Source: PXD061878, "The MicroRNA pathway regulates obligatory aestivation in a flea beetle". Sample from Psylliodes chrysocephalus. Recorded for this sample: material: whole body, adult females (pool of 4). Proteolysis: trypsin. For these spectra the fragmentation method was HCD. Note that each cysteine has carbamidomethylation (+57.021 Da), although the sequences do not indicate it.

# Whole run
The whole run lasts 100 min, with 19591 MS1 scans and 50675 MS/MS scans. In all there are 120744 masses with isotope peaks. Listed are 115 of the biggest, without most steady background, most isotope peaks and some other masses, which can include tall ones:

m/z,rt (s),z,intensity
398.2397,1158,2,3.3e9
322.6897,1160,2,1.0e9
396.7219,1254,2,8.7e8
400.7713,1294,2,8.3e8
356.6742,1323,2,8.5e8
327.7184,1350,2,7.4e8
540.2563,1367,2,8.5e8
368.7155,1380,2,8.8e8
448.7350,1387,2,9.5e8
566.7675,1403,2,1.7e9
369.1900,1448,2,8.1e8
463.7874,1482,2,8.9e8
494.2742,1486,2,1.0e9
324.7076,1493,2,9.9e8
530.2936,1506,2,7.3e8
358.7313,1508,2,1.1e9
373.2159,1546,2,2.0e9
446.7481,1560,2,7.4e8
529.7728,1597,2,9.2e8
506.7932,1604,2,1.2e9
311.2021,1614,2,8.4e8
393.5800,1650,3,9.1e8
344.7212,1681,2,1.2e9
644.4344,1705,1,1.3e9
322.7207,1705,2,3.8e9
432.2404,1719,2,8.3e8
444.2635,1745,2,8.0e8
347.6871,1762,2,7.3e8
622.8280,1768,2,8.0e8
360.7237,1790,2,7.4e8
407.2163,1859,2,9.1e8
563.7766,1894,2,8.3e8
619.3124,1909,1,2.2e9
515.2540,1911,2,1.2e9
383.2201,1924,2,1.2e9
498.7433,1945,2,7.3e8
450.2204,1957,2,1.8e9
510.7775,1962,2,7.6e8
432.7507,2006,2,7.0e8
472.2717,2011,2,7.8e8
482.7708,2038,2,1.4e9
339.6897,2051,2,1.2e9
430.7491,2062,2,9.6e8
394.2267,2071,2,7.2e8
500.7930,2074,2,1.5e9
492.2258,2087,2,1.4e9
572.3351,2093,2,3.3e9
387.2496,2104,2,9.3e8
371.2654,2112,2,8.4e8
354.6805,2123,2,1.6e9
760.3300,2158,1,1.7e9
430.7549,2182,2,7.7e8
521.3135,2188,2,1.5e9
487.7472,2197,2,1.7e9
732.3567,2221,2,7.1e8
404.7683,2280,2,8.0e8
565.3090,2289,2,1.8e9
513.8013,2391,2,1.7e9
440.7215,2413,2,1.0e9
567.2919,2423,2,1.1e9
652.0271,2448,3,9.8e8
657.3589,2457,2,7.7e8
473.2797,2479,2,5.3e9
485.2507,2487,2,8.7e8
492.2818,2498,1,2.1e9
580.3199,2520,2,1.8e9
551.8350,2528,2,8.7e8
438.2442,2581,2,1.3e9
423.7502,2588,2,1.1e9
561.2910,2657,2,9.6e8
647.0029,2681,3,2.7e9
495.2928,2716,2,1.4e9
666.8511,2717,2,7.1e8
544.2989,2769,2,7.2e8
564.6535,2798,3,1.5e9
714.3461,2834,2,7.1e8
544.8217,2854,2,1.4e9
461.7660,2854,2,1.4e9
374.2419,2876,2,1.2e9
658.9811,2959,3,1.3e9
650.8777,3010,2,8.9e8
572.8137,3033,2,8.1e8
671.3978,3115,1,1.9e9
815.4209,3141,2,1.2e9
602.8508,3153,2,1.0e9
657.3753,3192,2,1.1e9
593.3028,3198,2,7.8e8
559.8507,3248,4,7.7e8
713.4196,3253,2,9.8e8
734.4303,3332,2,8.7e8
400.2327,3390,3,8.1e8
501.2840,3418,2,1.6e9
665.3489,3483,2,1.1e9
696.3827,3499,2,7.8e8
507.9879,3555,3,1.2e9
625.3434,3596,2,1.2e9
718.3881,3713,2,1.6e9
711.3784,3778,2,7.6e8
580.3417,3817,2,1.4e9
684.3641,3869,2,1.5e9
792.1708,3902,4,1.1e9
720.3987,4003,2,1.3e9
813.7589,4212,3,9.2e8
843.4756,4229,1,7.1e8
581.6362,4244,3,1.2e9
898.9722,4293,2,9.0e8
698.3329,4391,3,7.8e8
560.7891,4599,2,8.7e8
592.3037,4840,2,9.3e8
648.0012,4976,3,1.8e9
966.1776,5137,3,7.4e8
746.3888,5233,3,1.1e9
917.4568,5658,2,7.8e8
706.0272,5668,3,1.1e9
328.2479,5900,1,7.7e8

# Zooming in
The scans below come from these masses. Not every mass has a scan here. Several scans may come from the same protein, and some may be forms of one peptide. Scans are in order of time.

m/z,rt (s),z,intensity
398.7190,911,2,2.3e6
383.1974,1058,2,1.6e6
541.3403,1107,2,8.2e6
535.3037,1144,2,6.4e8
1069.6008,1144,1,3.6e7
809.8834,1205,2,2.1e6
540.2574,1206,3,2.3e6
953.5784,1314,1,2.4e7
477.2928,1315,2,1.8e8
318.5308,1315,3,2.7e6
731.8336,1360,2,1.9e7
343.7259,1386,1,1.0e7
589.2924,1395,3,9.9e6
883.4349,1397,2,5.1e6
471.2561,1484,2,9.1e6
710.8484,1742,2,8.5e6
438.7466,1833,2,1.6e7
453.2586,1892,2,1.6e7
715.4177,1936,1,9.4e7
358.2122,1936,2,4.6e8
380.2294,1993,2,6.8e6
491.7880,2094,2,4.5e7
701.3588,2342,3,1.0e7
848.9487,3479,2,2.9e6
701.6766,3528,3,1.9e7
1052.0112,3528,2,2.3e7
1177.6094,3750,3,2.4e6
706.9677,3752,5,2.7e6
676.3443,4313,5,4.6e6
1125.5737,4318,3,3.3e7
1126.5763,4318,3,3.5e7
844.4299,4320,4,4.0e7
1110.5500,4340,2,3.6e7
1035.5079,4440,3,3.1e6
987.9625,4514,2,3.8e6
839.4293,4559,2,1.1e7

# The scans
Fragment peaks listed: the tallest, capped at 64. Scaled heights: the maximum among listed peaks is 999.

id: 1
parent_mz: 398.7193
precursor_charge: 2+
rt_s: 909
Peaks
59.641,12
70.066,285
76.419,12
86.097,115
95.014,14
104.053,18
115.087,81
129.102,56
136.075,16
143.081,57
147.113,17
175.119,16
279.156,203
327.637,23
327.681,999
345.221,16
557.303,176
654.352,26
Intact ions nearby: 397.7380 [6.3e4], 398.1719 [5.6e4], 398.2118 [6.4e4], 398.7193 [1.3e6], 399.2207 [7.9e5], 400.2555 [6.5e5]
Possible peptides:
* AAPPDVAR, probability 95%
Peak assignments: 175.119 -> y1, 345.221 -> y3, 557.303 -> y5, 279.156 -> y5^2, 654.352 -> y6, 327.681 -> y6^2, 143.081 -> b2, 115.087 -> a2, 70.066 -> imm. P

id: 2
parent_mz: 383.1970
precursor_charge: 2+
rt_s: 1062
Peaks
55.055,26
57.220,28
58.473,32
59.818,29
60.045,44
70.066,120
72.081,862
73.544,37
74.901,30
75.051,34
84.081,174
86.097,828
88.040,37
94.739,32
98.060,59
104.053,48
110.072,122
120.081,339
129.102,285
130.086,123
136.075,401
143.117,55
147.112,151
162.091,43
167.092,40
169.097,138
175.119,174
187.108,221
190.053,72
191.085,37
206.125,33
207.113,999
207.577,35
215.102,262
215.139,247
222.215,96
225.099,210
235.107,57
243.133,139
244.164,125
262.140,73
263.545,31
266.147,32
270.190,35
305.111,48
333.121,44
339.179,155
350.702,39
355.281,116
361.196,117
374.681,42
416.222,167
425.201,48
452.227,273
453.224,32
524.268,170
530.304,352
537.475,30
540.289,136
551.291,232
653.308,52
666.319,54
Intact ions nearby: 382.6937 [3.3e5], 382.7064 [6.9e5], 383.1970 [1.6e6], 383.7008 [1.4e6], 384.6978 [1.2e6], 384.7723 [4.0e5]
Possible peptides:
* VDVGGYR, probability 60%
Peak assignments: 175.119 -> y1, 452.227 -> y4, 551.291 -> y5, 666.319 -> y6, 215.102 -> b2, 187.108 -> a2, 374.681 -> precursor-NH3^2, 72.081 -> imm. V, 88.040 -> imm. D, 136.075 -> imm. Y

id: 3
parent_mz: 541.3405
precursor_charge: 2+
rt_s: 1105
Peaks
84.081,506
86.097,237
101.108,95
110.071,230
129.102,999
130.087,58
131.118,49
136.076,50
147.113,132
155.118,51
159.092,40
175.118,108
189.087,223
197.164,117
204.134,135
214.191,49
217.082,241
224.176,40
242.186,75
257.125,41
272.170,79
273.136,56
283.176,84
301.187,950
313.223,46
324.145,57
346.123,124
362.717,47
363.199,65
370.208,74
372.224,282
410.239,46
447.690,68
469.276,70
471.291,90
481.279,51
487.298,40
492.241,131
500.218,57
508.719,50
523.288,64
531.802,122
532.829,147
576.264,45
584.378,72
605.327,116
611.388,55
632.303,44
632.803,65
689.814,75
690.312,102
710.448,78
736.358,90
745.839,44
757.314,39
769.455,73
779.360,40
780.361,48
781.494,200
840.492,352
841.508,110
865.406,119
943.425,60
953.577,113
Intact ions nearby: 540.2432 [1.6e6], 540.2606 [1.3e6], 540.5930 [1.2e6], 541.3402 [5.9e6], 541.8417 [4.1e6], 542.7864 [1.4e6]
Possible peptides:
* KIANAIVAPGK, probability 99%
Peak assignments: 147.113 -> y1, 204.134 -> y2, 301.187 -> y3, 372.224 -> y4, 471.291 -> y5, 584.378 -> y6, 769.455 -> y8, 840.492 -> y9, 953.577 -> y10, 242.186 -> b2, 313.223 -> b3, 611.388 -> b6, 781.494 -> b8, 129.102 -> y1-H2O, 130.087 -> y1-NH3, 283.176 -> y3-H2O, 224.176 -> b2-H2O, 410.239 -> b4-NH3, 481.279 -> b5-NH3, 101.108 -> a1, 214.191 -> a2, 532.829 -> precursor-NH3^2, 257.125 -> internal-ANA, 370.208 -> internal-IANA, 84.081 -> imm. K-NH3, 86.097 -> imm. L/I

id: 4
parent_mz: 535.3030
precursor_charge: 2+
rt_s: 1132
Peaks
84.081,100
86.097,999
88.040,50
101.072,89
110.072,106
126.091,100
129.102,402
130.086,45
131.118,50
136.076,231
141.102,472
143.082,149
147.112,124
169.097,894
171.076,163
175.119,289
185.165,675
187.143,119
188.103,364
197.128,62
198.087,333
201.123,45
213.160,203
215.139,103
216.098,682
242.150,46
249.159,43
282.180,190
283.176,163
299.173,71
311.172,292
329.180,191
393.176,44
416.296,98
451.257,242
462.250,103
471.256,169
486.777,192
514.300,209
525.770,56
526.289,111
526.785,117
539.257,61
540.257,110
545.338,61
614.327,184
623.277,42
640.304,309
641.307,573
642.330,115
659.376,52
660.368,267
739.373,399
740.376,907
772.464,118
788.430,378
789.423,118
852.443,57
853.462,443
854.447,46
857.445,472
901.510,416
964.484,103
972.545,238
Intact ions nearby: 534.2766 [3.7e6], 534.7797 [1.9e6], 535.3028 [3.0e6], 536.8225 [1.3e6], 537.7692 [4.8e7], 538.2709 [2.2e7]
Possible peptides:
* PALQDELRK, probability 99%
Peak assignments: 147.112 -> y1, 416.296 -> y3, 545.338 -> y4, 660.368 -> y5, 788.430 -> y6, 901.510 -> y7, 451.257 -> y7^2, 972.545 -> y8, 486.777 -> y8^2, 169.097 -> b2, 282.180 -> b3, 462.250 -> b8^2, 129.102 -> y1-H2O, 130.086 -> y1-NH3, 141.102 -> a2, 526.785 -> precursor-NH3^2, 84.081 -> imm. K-NH3, 86.097 -> imm. L/I, 88.040 -> imm. D, 101.072 -> imm. Q

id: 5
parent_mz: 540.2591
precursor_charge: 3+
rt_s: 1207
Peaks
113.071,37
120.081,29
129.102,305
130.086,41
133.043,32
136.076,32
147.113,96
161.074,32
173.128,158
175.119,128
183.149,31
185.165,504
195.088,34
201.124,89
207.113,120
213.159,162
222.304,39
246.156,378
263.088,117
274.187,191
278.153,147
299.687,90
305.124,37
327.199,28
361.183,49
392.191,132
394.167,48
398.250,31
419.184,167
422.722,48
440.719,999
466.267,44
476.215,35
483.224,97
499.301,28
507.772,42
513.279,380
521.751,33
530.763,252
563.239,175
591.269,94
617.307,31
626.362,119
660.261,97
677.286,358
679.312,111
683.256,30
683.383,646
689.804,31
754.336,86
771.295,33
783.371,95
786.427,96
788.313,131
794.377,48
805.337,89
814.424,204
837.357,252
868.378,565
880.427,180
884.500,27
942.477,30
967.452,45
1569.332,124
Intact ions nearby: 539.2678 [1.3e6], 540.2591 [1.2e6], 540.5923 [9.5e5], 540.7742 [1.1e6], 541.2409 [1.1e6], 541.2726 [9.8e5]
Possible peptides:
* RLQDIGMQNSDDAR, probability 99%
Peak assignments: 175.119 -> y1, 246.156 -> y2, 361.183 -> y3, 476.215 -> y4, 563.239 -> y5, 677.286 -> y6, 805.337 -> y7, 398.250 -> b3, 513.279 -> b4, 626.362 -> b5, 683.383 -> b6, 814.424 -> b7, 942.477 -> b8, 660.261 -> y6-NH3, 788.313 -> y7-NH3, 394.167 -> y7-H2O^2, 786.427 -> a7
Further peaks fit a co-eluting peptide: IVNYDSDVR (2+, m/z 540.77): 213.159 -> b2, 274.187 -> y2, 591.269 -> y5, 754.336 -> y6, 868.378 -> y7, 967.452 -> y8

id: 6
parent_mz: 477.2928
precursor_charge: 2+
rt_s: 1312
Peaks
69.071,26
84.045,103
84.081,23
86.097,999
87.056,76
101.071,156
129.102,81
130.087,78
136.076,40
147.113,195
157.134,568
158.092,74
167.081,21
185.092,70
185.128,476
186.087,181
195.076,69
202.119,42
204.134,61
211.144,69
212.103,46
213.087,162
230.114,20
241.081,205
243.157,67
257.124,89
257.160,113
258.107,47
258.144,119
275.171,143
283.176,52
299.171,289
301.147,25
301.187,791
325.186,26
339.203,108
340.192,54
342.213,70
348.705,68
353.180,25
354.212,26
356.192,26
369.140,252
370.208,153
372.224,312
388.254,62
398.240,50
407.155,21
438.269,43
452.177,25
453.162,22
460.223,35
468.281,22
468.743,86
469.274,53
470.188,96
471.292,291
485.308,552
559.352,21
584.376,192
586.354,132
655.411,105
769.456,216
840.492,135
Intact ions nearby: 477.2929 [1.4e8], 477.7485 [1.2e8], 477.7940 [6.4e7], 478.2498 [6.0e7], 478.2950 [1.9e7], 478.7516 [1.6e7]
Compared with scan 3, this peptide measures about 128.10 Da lighter. The peaks in common include scan 3's y1, y2, y3, y4, y5, y6, y8 and y9. Shifted by that mass: that scan's b3 to 185.128 (b2 here).
Possible peptides:
* IANAIVAPGK, probability 99%
Peak assignments: 147.113 -> y1, 204.134 -> y2, 301.187 -> y3, 372.224 -> y4, 471.292 -> y5, 584.376 -> y6, 655.411 -> y7, 769.456 -> y8, 840.492 -> y9, 185.128 -> b2, 299.171 -> b3, 370.208 -> b4, 129.102 -> y1-H2O, 130.087 -> y1-NH3, 283.176 -> y3-H2O, 354.212 -> y4-H2O, 353.180 -> b4-NH3, 157.134 -> a2, 342.213 -> a4, 158.092 -> internal-AN-CO, 186.087 -> internal-AN, 257.124 -> internal-ANA, 325.186 -> internal-VAPG, 398.240 -> internal-NAIV, 84.081 -> imm. K-NH3, 86.097 -> imm. L/I, 87.056 -> imm. N

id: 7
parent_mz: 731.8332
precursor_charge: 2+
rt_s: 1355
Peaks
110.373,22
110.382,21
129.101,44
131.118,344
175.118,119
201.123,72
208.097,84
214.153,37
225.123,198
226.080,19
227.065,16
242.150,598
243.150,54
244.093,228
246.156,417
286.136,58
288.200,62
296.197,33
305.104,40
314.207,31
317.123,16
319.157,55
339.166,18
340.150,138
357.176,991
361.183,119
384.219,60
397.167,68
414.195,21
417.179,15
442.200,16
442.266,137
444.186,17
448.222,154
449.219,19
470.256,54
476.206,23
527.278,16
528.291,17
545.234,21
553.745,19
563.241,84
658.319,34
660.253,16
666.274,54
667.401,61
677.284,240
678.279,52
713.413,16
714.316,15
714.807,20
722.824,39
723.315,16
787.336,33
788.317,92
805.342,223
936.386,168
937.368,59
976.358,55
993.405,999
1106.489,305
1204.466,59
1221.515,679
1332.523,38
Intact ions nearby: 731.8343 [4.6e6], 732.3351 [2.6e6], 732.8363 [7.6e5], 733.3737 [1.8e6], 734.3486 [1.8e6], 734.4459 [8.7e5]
Against scan 5, the neutral mass is about 156.10 Da lighter. Shared peaks include scan 5's y1, y2, y3, y4, y5, y6 and y7. Moved by the same mass: that scan's b3 to 242.150 (b2 here), b4 to 357.176 (b3 here), b5 to 470.256 (b4 here), b6 to 527.278 (b5 here), b7 to 658.319 (b6 here).
Possible peptides:
* LQDIGMQNSDDAR, probability 99%
Peak assignments: 175.118 -> y1, 246.156 -> y2, 361.183 -> y3, 476.206 -> y4, 563.241 -> y5, 677.284 -> y6, 805.342 -> y7, 936.386 -> y8, 993.405 -> y9, 1106.489 -> y10, 553.745 -> y10^2, 1221.515 -> y11, 242.150 -> b2, 357.176 -> b3, 470.256 -> b4, 527.278 -> b5, 658.319 -> b6, 545.234 -> y5-H2O, 660.253 -> y6-NH3, 787.336 -> y7-H2O, 788.317 -> y7-NH3, 225.123 -> b2-NH3, 339.166 -> b3-H2O, 340.150 -> b3-NH3, 214.153 -> a2, 442.266 -> a4, 722.824 -> precursor-H2O^2, 723.315 -> precursor-NH3^2, 244.093 -> internal-QD, 414.195 -> internal-QDIG, 417.179 -> internal-DIGM

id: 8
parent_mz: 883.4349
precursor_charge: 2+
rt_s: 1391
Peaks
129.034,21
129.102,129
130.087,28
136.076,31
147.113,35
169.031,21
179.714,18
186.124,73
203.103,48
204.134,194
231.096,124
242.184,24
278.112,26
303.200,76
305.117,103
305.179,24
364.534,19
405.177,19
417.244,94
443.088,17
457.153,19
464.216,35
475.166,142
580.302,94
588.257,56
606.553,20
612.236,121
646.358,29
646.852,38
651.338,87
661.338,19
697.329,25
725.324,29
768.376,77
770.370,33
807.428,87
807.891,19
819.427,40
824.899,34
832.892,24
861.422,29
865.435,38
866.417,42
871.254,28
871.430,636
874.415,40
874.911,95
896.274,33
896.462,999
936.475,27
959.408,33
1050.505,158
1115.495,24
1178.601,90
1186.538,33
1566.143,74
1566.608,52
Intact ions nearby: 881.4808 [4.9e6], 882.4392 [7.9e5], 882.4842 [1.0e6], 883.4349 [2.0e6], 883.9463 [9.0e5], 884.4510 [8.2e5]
Possible peptides:
* TEEDLKNEGVAYNVGK, probability 99%
Peak assignments: 147.113 -> y1, 204.134 -> y2, 303.200 -> y3, 417.244 -> y4, 580.302 -> y5, 651.338 -> y6, 807.428 -> y8, 936.475 -> y9, 1050.505 -> y10, 1178.601 -> y11, 646.358 -> y12^2, 768.376 -> y14^2, 832.892 -> y15^2, 231.096 -> b2, 475.166 -> b4, 588.257 -> b5, 959.408 -> b8, 1115.495 -> b10, 1186.538 -> b11, 129.102 -> y1-H2O, 130.087 -> y1-NH3, 186.124 -> y2-H2O, 457.153 -> b4-H2O, 203.103 -> a2, 874.415 -> precursor-H2O^2, 874.911 -> precursor-NH3^2, 136.076 -> imm. Y

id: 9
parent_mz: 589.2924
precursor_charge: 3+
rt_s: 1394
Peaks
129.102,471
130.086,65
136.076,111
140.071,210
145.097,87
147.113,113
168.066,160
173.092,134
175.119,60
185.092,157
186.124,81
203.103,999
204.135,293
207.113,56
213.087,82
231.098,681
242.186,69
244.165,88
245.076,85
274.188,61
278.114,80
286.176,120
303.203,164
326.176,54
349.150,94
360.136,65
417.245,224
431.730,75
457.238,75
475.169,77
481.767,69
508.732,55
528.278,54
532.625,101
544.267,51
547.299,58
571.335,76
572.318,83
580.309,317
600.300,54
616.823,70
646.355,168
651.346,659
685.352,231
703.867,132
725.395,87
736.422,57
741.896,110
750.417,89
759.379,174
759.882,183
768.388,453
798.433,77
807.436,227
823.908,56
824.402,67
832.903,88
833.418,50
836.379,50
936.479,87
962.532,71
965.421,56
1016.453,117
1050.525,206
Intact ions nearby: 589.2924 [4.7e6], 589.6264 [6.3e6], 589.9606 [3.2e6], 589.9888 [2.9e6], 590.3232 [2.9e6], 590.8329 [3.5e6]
Same neutral mass as scan 8, in a different charge state and at about the same time. Shared peaks include scan 8's y5, y6, y8, y9, y10, y12^2, y14^2 and y15^2.
Possible peptides:
* TEEDLKNEGVAYNVGK, probability 99%
Peak assignments: 147.113 -> y1, 204.135 -> y2, 303.203 -> y3, 417.245 -> y4, 580.309 -> y5, 651.346 -> y6, 326.176 -> y6^2, 750.417 -> y7, 807.436 -> y8, 936.479 -> y9, 1050.525 -> y10, 646.355 -> y12^2, 703.867 -> y13^2, 768.388 -> y14^2, 832.903 -> y15^2, 231.098 -> b2, 360.136 -> b3, 475.169 -> b4, 1016.453 -> b9, 508.732 -> b9^2, 129.102 -> y1-H2O, 130.086 -> y1-NH3, 186.124 -> y2-H2O, 286.176 -> y3-NH3, 759.379 -> y14-H2O^2, 759.882 -> y14-NH3^2, 823.908 -> y15-H2O^2, 824.402 -> y15-NH3^2, 213.087 -> b2-H2O, 203.103 -> a2, 242.186 -> internal-LK, 245.076 -> internal-ED, 278.114 -> internal-YN, 349.150 -> internal-AYN, 136.076 -> imm. Y

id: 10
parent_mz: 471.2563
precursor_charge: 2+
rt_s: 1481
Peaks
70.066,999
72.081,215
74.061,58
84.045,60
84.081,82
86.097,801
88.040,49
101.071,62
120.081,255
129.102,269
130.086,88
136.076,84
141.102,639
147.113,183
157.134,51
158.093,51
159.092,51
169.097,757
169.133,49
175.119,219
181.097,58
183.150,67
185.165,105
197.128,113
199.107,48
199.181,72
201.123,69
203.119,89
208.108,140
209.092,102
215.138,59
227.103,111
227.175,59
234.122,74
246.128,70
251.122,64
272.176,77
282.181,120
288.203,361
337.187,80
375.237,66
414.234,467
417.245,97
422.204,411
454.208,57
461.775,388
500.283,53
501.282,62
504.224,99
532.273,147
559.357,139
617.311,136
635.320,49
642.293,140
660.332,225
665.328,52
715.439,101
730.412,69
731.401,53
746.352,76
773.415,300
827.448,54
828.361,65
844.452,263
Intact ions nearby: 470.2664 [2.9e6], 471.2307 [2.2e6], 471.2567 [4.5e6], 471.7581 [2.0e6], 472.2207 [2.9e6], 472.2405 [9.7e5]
Relative to scan 4, the neutral mass is about 128.09 Da lighter. Shared peaks include scan 4's b2 and b3. Moved by the same mass: that scan's y3 to 288.203 (y2 here), y4 to 417.245 (y3 here), y5 to 532.273 (y4 here), y6 to 660.332 (y5 here), y7 to 773.415 (y6 here).
Possible peptides:
* PALQDELR, probability 99%
Peak assignments: 175.119 -> y1, 288.203 -> y2, 417.245 -> y3, 532.273 -> y4, 660.332 -> y5, 773.415 -> y6, 844.452 -> y7, 169.097 -> b2, 282.181 -> b3, 158.093 -> y1-NH3, 141.102 -> a2, 70.066 -> imm. P, 84.045 -> imm. E-H2O, 86.097 -> imm. L/I, 88.040 -> imm. D, 101.071 -> imm. Q

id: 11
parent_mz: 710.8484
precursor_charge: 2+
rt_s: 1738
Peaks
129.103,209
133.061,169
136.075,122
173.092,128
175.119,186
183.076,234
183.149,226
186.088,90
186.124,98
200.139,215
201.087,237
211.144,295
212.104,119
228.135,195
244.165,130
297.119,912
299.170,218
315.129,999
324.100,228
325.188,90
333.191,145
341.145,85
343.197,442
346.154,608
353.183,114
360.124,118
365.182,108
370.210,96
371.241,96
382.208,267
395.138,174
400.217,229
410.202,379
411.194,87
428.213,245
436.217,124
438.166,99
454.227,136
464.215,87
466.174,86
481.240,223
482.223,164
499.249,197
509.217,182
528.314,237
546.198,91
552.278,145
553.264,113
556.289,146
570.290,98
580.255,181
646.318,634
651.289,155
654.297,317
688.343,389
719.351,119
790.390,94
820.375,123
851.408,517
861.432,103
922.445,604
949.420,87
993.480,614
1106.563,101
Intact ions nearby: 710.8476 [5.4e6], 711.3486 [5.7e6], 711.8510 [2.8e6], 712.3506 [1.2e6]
Possible peptides:
* EANLAAYCGKPIN, probability 99%
Peak assignments: 133.061 -> y1, 343.197 -> y3, 528.314 -> y5, 688.343 -> y6, 851.408 -> y7, 922.445 -> y8, 993.480 -> y9, 1106.563 -> y10, 201.087 -> b2, 315.129 -> b3, 428.213 -> b4, 499.249 -> b5, 570.290 -> b6, 228.135 -> y2-H2O, 325.188 -> y3-H2O, 183.076 -> b2-H2O, 297.119 -> b3-H2O, 410.202 -> b4-H2O, 481.240 -> b5-H2O, 482.223 -> b5-NH3, 552.278 -> b6-H2O, 553.264 -> b6-NH3, 173.092 -> a2, 400.217 -> a4, 183.149 -> internal-PI-CO, 186.088 -> internal-AN, 186.124 -> internal-GK, 211.144 -> internal-PI, 299.170 -> internal-ANL, 324.100 -> internal-YC, 346.154 -> internal-CGK, 370.210 -> internal-ANLA, 395.138 -> internal-AYC, 466.174 -> internal-AAYC, 509.217 -> internal-YCGK, 136.075 -> imm. Y

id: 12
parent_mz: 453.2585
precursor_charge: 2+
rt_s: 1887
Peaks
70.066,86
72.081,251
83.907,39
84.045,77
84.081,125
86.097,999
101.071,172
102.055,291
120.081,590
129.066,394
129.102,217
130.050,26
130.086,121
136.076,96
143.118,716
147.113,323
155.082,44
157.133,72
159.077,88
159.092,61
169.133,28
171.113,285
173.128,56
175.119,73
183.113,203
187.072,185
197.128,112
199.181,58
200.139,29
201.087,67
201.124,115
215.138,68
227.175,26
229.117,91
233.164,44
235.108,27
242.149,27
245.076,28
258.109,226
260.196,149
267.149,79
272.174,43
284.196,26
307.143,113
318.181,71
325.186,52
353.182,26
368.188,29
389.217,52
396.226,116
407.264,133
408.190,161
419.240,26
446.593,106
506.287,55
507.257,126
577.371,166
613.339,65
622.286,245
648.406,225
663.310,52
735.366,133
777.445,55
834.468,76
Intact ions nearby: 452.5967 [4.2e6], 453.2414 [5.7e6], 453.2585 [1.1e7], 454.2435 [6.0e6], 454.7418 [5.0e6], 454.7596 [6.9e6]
Possible peptides:
* AGEAGLFIK, probability 99%
Peak assignments: 147.113 -> y1, 260.196 -> y2, 407.264 -> y3, 577.371 -> y5, 648.406 -> y6, 777.445 -> y7, 834.468 -> y8, 129.066 -> b2, 258.109 -> b3, 129.102 -> y1-H2O, 130.086 -> y1-NH3, 101.071 -> a2, 159.077 -> internal-GE-CO, 187.072 -> internal-GE, 201.087 -> internal-EA, 242.149 -> internal-AGL, 318.181 -> internal-GLF, 389.217 -> internal-AGLF, 84.045 -> imm. E-H2O, 84.081 -> imm. K-NH3, 86.097 -> imm. L/I, 102.055 -> imm. E, 120.081 -> imm. F
Further peaks fit a co-eluting peptide: GLLDVTCK (2+, m/z 453.24): 171.113 -> b2, 284.196 -> b3, 307.143 -> y2, 408.190 -> y3, 507.257 -> y4, 622.286 -> y5, 735.366 -> y6

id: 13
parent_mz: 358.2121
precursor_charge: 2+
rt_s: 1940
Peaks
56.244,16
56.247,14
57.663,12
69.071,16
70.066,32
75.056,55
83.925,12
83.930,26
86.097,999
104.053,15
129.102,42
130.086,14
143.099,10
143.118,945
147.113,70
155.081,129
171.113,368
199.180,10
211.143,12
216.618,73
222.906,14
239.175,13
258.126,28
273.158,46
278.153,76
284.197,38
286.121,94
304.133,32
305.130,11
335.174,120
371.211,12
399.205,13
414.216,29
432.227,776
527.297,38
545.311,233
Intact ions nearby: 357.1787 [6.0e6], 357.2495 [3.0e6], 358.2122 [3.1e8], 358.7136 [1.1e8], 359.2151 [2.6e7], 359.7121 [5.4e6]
Possible peptides:
* GIIPGMK, probability 99%
Peak assignments: 147.113 -> y1, 278.153 -> y2, 335.174 -> y3, 432.227 -> y4, 216.618 -> y4^2, 545.311 -> y5, 273.158 -> y5^2, 171.113 -> b2, 284.197 -> b3, 129.102 -> y1-H2O, 130.086 -> y1-NH3, 414.216 -> y4-H2O, 143.118 -> a2, 155.081 -> internal-PG, 211.143 -> internal-IP, 286.121 -> internal-PGM, 399.205 -> internal-IPGM, 70.066 -> imm. P, 86.097 -> imm. L/I, 104.053 -> imm. M

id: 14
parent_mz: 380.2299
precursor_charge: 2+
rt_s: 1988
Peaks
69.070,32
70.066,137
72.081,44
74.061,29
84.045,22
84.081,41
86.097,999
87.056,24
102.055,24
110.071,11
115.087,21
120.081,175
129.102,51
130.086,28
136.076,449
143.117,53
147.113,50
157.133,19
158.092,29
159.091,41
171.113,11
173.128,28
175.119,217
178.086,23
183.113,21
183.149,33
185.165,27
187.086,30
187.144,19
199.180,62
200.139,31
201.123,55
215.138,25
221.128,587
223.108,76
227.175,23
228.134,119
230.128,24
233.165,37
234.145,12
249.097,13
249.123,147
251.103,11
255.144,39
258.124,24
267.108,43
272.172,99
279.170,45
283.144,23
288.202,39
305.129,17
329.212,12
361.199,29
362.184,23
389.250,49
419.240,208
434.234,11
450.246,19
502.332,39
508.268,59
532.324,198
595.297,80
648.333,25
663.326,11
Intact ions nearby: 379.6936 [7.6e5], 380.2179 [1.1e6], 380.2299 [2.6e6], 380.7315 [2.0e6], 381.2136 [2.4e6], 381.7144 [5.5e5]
Possible peptides:
* GGILFPR, probability 90%
Peak assignments: 175.119 -> y1, 272.172 -> y2, 419.240 -> y3, 532.324 -> y4, 228.134 -> b3, 158.092 -> y1-NH3, 255.144 -> y2-NH3, 87.056 -> a2, 200.139 -> a3, 143.117 -> internal-GI-CO, 171.113 -> internal-GI, 199.180 -> internal-IL-CO, 227.175 -> internal-IL, 70.066 -> imm. P, 86.097 -> imm. L/I, 120.081 -> imm. F

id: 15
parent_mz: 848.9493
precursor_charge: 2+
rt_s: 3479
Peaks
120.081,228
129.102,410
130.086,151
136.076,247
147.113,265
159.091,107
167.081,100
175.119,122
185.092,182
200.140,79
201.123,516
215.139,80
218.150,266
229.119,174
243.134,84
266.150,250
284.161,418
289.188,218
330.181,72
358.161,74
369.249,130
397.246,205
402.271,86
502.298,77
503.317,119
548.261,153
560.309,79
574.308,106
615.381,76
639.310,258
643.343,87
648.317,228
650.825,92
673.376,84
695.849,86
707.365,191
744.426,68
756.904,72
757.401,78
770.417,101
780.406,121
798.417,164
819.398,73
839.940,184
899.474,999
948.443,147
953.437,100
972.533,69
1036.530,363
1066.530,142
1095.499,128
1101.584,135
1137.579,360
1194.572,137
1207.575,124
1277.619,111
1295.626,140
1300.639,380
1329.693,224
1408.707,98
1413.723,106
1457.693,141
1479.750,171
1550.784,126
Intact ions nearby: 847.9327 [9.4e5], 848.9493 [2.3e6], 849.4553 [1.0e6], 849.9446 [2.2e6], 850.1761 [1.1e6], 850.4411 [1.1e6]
Possible peptides:
* PSVIYTHPEVGWVGR, probability 90%
Peak assignments: 175.119 -> y1, 574.308 -> y5, 673.376 -> y6, 899.474 -> y8, 1036.530 -> y9, 1137.579 -> y10, 1300.639 -> y11, 650.825 -> y11^2, 1413.723 -> y12, 707.365 -> y12^2, 756.904 -> y13^2, 185.092 -> b2, 284.161 -> b3, 397.246 -> b4, 560.309 -> b5, 798.417 -> b7, 167.081 -> b2-H2O, 266.150 -> b3-H2O, 643.343 -> b6-H2O, 780.406 -> b7-H2O, 369.249 -> a4, 770.417 -> a7, 839.940 -> precursor-H2O^2, 201.123 -> internal-EV-CO, 229.119 -> internal-EV, 136.076 -> imm. Y, 159.091 -> imm. W, 757.401 -> y13^2 iso1

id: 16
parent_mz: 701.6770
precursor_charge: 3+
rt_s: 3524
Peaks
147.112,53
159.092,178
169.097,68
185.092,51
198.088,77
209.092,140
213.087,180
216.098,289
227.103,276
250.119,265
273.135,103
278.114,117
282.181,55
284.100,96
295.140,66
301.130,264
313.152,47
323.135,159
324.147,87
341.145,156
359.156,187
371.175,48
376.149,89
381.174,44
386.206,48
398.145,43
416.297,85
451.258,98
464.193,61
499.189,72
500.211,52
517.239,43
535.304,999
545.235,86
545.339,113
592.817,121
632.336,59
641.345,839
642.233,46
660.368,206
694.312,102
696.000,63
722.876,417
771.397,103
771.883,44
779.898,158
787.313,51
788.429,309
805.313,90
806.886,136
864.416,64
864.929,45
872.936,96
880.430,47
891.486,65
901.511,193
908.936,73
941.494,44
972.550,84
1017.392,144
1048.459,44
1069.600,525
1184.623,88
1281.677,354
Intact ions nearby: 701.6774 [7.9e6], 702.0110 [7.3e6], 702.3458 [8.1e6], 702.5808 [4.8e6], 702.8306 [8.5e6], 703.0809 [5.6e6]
Relative to scan 4, this peptide measures about 1033.42 Da heavier. Recurring here: that scan's y1, y3, y4, y5, y6, y7, y7^2 and y8.
Possible peptides:
* [+42.0106]-TTNWNYPDPALQDELRK, probability 99%
Peak assignments: 147.112 -> y1, 416.297 -> y3, 545.339 -> y4, 660.368 -> y5, 788.429 -> y6, 901.511 -> y7, 451.258 -> y7^2, 972.550 -> y8, 1069.600 -> y9, 535.304 -> y9^2, 1184.623 -> y10, 592.817 -> y10^2, 1281.677 -> y11, 641.345 -> y11^2, 722.876 -> y12^2, 779.898 -> y13^2, 872.936 -> y14^2, 359.156 -> b3, 545.235 -> b4, 771.397 -> y6-NH3, 386.206 -> y6-NH3^2, 632.336 -> y11-H2O^2, 864.416 -> y14-NH3^2, 227.103 -> b2-H2O, 341.145 -> b3-H2O, 805.313 -> b6-NH3, 1017.392 -> b8-NH3, 517.239 -> a4, 696.000 -> precursor-NH3^3, 169.097 -> internal-PA, 185.092 -> internal-PD-CO, 198.088 -> internal-TN-H2O, 213.087 -> internal-PD, 216.098 -> internal-TN, 250.119 -> internal-NY-CO, 273.135 -> internal-NW-CO, 278.114 -> internal-NY, 282.181 -> internal-PAL, 301.130 -> internal-NW, 376.149 -> internal-YPD, 381.174 -> internal-PDPA, 464.193 -> internal-WNY, 159.092 -> imm. W

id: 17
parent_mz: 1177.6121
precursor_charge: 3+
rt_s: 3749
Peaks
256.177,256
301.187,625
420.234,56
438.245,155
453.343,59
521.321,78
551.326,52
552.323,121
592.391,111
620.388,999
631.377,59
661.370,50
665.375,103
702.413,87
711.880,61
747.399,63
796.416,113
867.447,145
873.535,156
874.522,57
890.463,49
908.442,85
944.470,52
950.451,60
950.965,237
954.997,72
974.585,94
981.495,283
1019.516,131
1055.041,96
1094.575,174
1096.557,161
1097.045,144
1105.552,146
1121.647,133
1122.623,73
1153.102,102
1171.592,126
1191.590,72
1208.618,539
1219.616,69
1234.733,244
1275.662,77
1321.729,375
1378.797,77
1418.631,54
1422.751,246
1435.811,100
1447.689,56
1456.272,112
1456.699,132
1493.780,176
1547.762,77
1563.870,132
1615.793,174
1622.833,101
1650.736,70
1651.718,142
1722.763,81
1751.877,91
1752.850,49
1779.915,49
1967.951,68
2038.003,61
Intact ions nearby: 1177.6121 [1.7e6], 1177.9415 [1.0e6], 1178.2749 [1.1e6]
Possible peptides:
* RVPPAVPGVTFLSGGQSEEEATINLNAMNLHPGK, probability 99%
Peak assignments: 301.187 -> y3, 438.245 -> y4, 551.326 -> y5, 665.375 -> y6, 796.416 -> y7, 867.447 -> y8, 981.495 -> y9, 1094.575 -> y10, 1208.618 -> y11, 1422.751 -> y13, 711.880 -> y13^2, 1493.780 -> y14, 747.399 -> y14^2, 1622.833 -> y15, 1751.877 -> y16, 1967.951 -> y18, 256.177 -> b2, 521.321 -> b5, 620.388 -> b6, 873.535 -> b9, 974.585 -> b10, 1121.647 -> b11, 1234.733 -> b12, 1378.797 -> b14, 1435.811 -> b15, 1563.870 -> b16, 1779.915 -> b18, 890.463 -> b18^2, 954.997 -> b19^2, 2038.003 -> b20, 1019.516 -> b20^2, 1055.041 -> b21^2, 1105.552 -> b22^2, 1275.662 -> b25^2, 1615.793 -> b31^2, 420.234 -> y4-H2O, 1191.590 -> y11-NH3, 1447.689 -> y28-NH3^2, 552.323 -> b11-H2O^2, 1096.557 -> b22-H2O^2, 1097.045 -> b22-NH3^2, 1153.102 -> b23-H2O^2, 592.391 -> a6, 1171.592 -> precursor-H2O^3

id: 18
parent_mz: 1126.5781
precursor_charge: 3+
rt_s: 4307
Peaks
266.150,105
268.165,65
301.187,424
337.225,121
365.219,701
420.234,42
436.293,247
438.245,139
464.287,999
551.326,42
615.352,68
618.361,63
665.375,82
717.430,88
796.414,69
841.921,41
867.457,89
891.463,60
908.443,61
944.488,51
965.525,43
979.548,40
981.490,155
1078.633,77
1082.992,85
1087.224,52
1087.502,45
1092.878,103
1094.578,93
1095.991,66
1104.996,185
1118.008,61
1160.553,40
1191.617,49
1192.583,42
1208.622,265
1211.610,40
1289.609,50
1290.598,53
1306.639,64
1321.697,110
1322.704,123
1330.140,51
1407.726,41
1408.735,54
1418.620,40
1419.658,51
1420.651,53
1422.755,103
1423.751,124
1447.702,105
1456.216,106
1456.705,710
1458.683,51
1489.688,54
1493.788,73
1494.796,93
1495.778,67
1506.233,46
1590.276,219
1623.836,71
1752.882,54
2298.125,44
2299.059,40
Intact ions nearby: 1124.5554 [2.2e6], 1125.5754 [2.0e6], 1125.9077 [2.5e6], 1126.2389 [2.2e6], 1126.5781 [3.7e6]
Possible peptides:
* VPPAVPGVTFLSGGQ[+0.9840]SEEEATINLNAMNLHPGK via the M+2 peak, probability 75%
* VPPAVPGVTFLSGGQSEEEATINLNAMNLHPGK via the M+3 peak, probability 10%
* VPPAVPGVTFLSGGQSEEEATIN[+0.9840]LNAMNLHPGK via the M+2 peak, probability 5%
Peak assignments (first sequence): 301.187 -> y3, 438.245 -> y4, 551.326 -> y5, 665.375 -> y6, 796.414 -> y7, 867.457 -> y8, 981.490 -> y9, 1094.578 -> y10, 1208.622 -> y11, 1321.697 -> y12, 1422.755 -> y13, 1493.788 -> y14, 1330.140 -> y25^2, 1456.705 -> y28^2, 1506.233 -> y29^2, 1590.276 -> y31^2, 1092.878 -> y32^3, 365.219 -> b4, 464.287 -> b5, 618.361 -> b7, 717.430 -> b8, 1078.633 -> b11, 1408.735 -> b15, 1495.778 -> b16, 420.234 -> y4-H2O, 1447.702 -> y28-H2O^2, 337.225 -> a4, 436.293 -> a5, 266.150 -> internal-PPA, 268.165 -> internal-PAV, 615.352 -> internal-PGVTFL, 1322.704 -> y12 iso1, 1423.751 -> y13 iso1, 1494.796 -> y14 iso1

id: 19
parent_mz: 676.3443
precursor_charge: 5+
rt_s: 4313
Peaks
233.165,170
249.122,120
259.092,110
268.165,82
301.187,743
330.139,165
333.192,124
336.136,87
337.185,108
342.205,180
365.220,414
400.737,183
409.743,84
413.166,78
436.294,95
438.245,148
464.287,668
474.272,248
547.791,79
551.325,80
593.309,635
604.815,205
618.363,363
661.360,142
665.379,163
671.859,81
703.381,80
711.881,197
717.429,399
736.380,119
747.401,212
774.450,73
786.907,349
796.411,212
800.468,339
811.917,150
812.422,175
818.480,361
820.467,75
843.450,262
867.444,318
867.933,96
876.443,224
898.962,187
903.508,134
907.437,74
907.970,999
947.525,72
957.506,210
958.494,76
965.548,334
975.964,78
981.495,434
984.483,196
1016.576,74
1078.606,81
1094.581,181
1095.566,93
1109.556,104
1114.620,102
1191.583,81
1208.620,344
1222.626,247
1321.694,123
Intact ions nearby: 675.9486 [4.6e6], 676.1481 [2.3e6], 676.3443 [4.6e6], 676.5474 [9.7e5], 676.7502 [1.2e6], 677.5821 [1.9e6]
Possible peptides:
* VPPAVPGVTFLSGGQ[+0.9840]SEEEATINLNAMNLHPGK via the M+2 peak, probability 45%
* VPPAVPGVTFLSGGQSEEEATINLNAMNLHPGK via the M+3 peak, probability 40%
Peak assignments (first sequence): 301.187 -> y3, 438.245 -> y4, 551.325 -> y5, 665.379 -> y6, 333.192 -> y6^2, 796.411 -> y7, 867.444 -> y8, 981.495 -> y9, 1094.581 -> y10, 547.791 -> y10^2, 1208.620 -> y11, 604.815 -> y11^2, 1321.694 -> y12, 661.360 -> y12^2, 711.881 -> y13^2, 747.401 -> y14^2, 811.917 -> y15^2, 876.443 -> y16^2, 984.483 -> y18^2, 365.220 -> b4, 464.287 -> b5, 618.363 -> b7, 717.429 -> b8, 818.480 -> b9, 965.548 -> b10, 1191.583 -> y11-NH3, 867.933 -> y16-NH3^2, 975.964 -> y18-NH3^2, 800.468 -> b9-H2O, 947.525 -> b10-H2O, 436.294 -> a5, 249.122 -> internal-TF, 259.092 -> internal-EE, 268.165 -> internal-PAV, 812.422 -> y15^2 iso1

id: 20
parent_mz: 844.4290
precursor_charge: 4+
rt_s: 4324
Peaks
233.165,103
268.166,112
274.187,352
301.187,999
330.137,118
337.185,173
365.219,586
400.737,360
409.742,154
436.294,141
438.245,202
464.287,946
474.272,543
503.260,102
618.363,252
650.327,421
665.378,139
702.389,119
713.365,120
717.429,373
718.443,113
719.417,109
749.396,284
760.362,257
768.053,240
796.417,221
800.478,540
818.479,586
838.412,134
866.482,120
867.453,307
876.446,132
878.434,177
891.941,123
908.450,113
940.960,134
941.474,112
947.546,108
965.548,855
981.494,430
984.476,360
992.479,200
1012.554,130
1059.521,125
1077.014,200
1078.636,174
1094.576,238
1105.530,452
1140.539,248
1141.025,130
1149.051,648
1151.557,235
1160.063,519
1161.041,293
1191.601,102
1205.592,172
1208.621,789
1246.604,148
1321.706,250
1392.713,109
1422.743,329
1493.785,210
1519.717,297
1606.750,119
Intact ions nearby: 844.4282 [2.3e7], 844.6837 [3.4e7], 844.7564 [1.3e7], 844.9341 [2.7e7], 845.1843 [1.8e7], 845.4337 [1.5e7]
Against scan 17, the neutral mass is about 156.13 Da lighter. Shared peaks include that scan's y6, y7, y8, y9, y10, y11, y13 and y14.
Possible peptides:
* VPPAVPGVTFLSGGQSEEEATINLNAMNLHPGK, probability 98%
Peak assignments: 301.187 -> y3, 438.245 -> y4, 665.378 -> y6, 796.417 -> y7, 867.453 -> y8, 981.494 -> y9, 1094.576 -> y10, 1208.621 -> y11, 1321.706 -> y12, 1422.743 -> y13, 1493.785 -> y14, 876.446 -> y16^2, 940.960 -> y17^2, 984.476 -> y18^2, 1077.014 -> y20^2, 1105.530 -> y21^2, 1149.051 -> y22^2, 1205.592 -> y23^2, 365.219 -> b4, 464.287 -> b5, 618.363 -> b7, 717.429 -> b8, 818.479 -> b9, 965.548 -> b10, 1078.636 -> b11, 1191.601 -> y11-NH3, 1140.539 -> y22-NH3^2, 800.478 -> b9-H2O, 947.546 -> b10-H2O, 436.294 -> a5, 268.166 -> internal-PAV

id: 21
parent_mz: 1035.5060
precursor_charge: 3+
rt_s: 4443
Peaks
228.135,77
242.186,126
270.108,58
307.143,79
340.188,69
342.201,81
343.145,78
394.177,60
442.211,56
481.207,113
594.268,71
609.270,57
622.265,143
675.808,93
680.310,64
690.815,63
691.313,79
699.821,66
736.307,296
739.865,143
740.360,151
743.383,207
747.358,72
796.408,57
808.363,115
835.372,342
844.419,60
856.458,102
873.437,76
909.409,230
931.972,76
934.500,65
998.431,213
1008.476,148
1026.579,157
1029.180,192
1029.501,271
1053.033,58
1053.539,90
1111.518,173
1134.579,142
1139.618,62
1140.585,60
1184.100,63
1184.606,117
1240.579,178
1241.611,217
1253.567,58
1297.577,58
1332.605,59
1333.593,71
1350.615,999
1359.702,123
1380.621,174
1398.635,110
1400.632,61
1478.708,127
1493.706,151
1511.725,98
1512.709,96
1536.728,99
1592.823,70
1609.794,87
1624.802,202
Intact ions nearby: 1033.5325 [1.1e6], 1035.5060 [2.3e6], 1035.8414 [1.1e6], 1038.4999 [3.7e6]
Possible peptides:
* ALWDHN[+0.9840]VYLEGTLLKPNMVTAGAQSSCK, probability 95%
Peak assignments: 307.143 -> y2, 394.177 -> y3, 481.207 -> y4, 609.270 -> y5, 680.310 -> y6, 808.363 -> y8, 909.409 -> y9, 1008.476 -> y10, 1253.567 -> y12, 1350.615 -> y13, 675.808 -> y13^2, 1478.708 -> y14, 739.865 -> y14^2, 796.408 -> y15^2, 931.972 -> y18^2, 1053.033 -> y20^2, 1134.579 -> y21^2, 1184.100 -> y22^2, 1241.611 -> y23^2, 1400.632 -> b12, 1184.606 -> b21^2, 1332.605 -> y13-H2O, 1333.593 -> y13-NH3, 844.419 -> y16-NH3^2, 1609.794 -> b14-NH3, 1140.585 -> b20-NH3^2, 1029.501 -> precursor-H2O^3, 242.186 -> internal-LK, 343.145 -> internal-PNM, 442.211 -> internal-PNMV, 1053.539 -> y20^2 iso1

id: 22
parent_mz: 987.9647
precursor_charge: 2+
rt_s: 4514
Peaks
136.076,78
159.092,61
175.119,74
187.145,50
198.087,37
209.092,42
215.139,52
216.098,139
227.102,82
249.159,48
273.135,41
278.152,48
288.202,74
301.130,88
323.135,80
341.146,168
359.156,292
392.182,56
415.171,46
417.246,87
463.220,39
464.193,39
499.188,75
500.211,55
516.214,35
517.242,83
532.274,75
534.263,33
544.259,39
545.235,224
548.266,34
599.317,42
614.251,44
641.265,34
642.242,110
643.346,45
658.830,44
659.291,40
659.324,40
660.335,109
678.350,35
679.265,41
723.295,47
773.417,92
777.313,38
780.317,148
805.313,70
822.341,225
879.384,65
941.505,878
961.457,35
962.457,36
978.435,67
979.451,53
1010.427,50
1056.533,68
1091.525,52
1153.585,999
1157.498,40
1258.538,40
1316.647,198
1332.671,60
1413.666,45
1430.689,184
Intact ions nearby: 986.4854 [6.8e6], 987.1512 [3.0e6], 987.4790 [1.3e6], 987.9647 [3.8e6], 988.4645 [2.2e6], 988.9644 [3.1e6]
Relative to scan 16, the neutral mass is about 128.09 Da lighter. Shared peaks include that scan's b3 and b4. Shifted by that mass: scan 16's y3 to 288.202 (y2 here), y4 to 417.246 (y3 here), y5 to 532.274 (y4 here), y6 to 660.335 (y5 here), y7 to 773.417 (y6 here).
Possible peptides:
* [+42.0106]-TTNWNYPDPALQDELR, probability 99%
Peak assignments: 175.119 -> y1, 288.202 -> y2, 417.246 -> y3, 532.274 -> y4, 660.335 -> y5, 773.417 -> y6, 941.505 -> y8, 1056.533 -> y9, 1153.585 -> y10, 1316.647 -> y11, 658.830 -> y11^2, 1430.689 -> y12, 359.156 -> b3, 545.235 -> b4, 822.341 -> b6, 1413.666 -> y12-NH3, 227.102 -> b2-H2O, 341.146 -> b3-H2O, 641.265 -> b5-H2O, 805.313 -> b6-NH3, 517.242 -> a4, 979.451 -> precursor-NH3^2, 198.087 -> internal-TN-H2O, 216.098 -> internal-TN, 273.135 -> internal-NW-CO, 301.130 -> internal-NW, 415.171 -> internal-NWN, 464.193 -> internal-WNY, 136.076 -> imm. Y, 159.092 -> imm. W
Further peaks fit a co-eluting peptide: TLEAEVLQLTDDVANSEK (2+, m/z 987.99): 215.139 -> b2, 544.259 -> b5, 548.266 -> y5, 978.435 -> y9, 1091.525 -> y10, 1332.671 -> y12

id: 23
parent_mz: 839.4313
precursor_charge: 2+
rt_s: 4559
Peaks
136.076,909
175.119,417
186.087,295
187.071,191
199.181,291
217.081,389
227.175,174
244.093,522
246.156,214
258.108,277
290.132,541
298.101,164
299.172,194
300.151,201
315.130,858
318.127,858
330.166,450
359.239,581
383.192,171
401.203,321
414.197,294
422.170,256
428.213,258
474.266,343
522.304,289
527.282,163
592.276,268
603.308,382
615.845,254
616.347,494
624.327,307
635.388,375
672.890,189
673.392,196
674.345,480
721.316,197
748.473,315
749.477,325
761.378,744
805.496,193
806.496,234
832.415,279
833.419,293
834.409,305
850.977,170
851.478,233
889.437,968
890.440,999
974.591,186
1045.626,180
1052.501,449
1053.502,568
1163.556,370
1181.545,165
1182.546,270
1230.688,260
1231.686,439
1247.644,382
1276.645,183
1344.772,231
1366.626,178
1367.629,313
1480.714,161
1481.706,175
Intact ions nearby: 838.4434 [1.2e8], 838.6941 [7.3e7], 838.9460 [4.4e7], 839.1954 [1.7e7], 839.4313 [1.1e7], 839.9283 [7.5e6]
Possible peptides:
* SELALSELIEGICDK via the M+1 peak, probability 90%
Peak assignments: 422.170 -> y3, 592.276 -> y5, 721.316 -> y6, 834.409 -> y7, 1163.556 -> y10, 1276.645 -> y11, 674.345 -> y12^2, 217.081 -> b2, 330.166 -> b3, 401.203 -> b4, 383.192 -> b4-H2O

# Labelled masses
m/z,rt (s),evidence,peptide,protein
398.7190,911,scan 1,AAPPDVAR,Fructose-bisphosphate aldolase (A0A9P0G8W3)
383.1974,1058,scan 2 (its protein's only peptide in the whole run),VDVGGYR (uncertain),"DUF3456 domain-containing protein (A0A9P0CTB5), if the peptide is right (rests on one peptide)"
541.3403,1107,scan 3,KIANAIVAPGK,Fructose-bisphosphate aldolase (A0A9P0G8W3)
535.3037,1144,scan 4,PALQDELRK,Fructose-bisphosphate aldolase (A0A9P0G8W3)
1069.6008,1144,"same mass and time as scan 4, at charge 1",PALQDELRK,Fructose-bisphosphate aldolase (A0A9P0G8W3)
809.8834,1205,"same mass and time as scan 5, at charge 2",RLQDIGMQNSDDAR,Fructose-bisphosphate aldolase (A0A9P0G8W3)
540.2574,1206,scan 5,RLQDIGMQNSDDAR,Fructose-bisphosphate aldolase (A0A9P0G8W3)
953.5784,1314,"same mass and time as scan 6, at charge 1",IANAIVAPGK,Fructose-bisphosphate aldolase (A0A9P0G8W3)
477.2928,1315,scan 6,IANAIVAPGK,Fructose-bisphosphate aldolase (A0A9P0G8W3)
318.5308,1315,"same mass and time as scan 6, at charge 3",IANAIVAPGK,Fructose-bisphosphate aldolase (A0A9P0G8W3)
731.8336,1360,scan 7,LQDIGMQNSDDAR,Fructose-bisphosphate aldolase (A0A9P0G8W3)
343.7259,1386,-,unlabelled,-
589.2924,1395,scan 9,TEEDLKNEGVAYNVGK,Dihydrolipoyl dehydrogenase (A0A9P0G820)
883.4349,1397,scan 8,TEEDLKNEGVAYNVGK,Dihydrolipoyl dehydrogenase (A0A9P0G820)
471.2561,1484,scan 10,PALQDELR,Fructose-bisphosphate aldolase (A0A9P0G8W3)
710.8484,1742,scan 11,EANLAAYCGKPIN,Dihydrolipoyl dehydrogenase (A0A9P0G820)
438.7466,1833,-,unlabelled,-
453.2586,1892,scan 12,AGEAGLFIK,a variant or close relative of Fructose-bisphosphate aldolase (A0A9P0G8W3)
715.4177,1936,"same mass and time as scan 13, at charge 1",GIIPGMK,Fructose-bisphosphate aldolase (A0A9P0G8W3)
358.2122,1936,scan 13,GIIPGMK,Fructose-bisphosphate aldolase (A0A9P0G8W3)
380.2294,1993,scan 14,GGILFPR,Beta-glucuronidase (A0A9P0CZL7)
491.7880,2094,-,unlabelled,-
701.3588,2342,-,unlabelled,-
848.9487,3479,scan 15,PSVIYTHPEVGWVGR,Dihydrolipoyl dehydrogenase (A0A9P0G820)
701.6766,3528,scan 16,[+42.0106]-TTNWNYPDPALQDELRK,Fructose-bisphosphate aldolase (A0A9P0G8W3)
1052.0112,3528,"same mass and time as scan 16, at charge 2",[+42.0106]-TTNWNYPDPALQDELRK,Fructose-bisphosphate aldolase (A0A9P0G8W3)
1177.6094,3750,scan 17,RVPPAVPGVTFLSGGQSEEEATINLNAMNLHPGK,Fructose-bisphosphate aldolase (A0A9P0G8W3)
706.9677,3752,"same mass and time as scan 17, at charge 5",RVPPAVPGVTFLSGGQSEEEATINLNAMNLHPGK,Fructose-bisphosphate aldolase (A0A9P0G8W3)
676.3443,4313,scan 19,VPPAVPGVTFLSGGQ[+0.9840]SEEEATINLNAMNLHPGK via the M+2 peak (uncertain),Fructose-bisphosphate aldolase (A0A9P0G8W3)
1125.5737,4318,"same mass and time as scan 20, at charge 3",VPPAVPGVTFLSGGQSEEEATINLNAMNLHPGK,Fructose-bisphosphate aldolase (A0A9P0G8W3)
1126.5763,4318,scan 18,VPPAVPGVTFLSGGQ[+0.9840]SEEEATINLNAMNLHPGK via the M+2 peak (uncertain),Fructose-bisphosphate aldolase (A0A9P0G8W3)
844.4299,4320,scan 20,VPPAVPGVTFLSGGQSEEEATINLNAMNLHPGK,Fructose-bisphosphate aldolase (A0A9P0G8W3)
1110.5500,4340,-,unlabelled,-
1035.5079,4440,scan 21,ALWDHN[+0.9840]VYLEGTLLKPNMVTAGAQSSCK,Fructose-bisphosphate aldolase (A0A9P0G8W3)
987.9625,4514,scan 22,[+42.0106]-TTNWNYPDPALQDELR,Fructose-bisphosphate aldolase (A0A9P0G8W3)
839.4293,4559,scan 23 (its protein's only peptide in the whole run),SELALSELIEGICDK via the M+1 peak,DUF3456 domain-containing protein (A0A9P0CTB5) (rests on one peptide)

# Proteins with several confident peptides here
- Scans 1, 3, 4, 5, 6, 7, 10, 12, 13, 16, 17, 18, 19, 20, 21 and 22: 14 peptides of Fructose-bisphosphate aldolase (PSYICH_LOCUS3347, A0A9P0G8W3) or of its close relatives.
- Scans 8, 9, 11 and 15: 3 peptides of Dihydrolipoyl dehydrogenase (PSYICH_LOCUS2886, A0A9P0G820). These scans cover residues 387-417 and 493-505 of its 506 residues.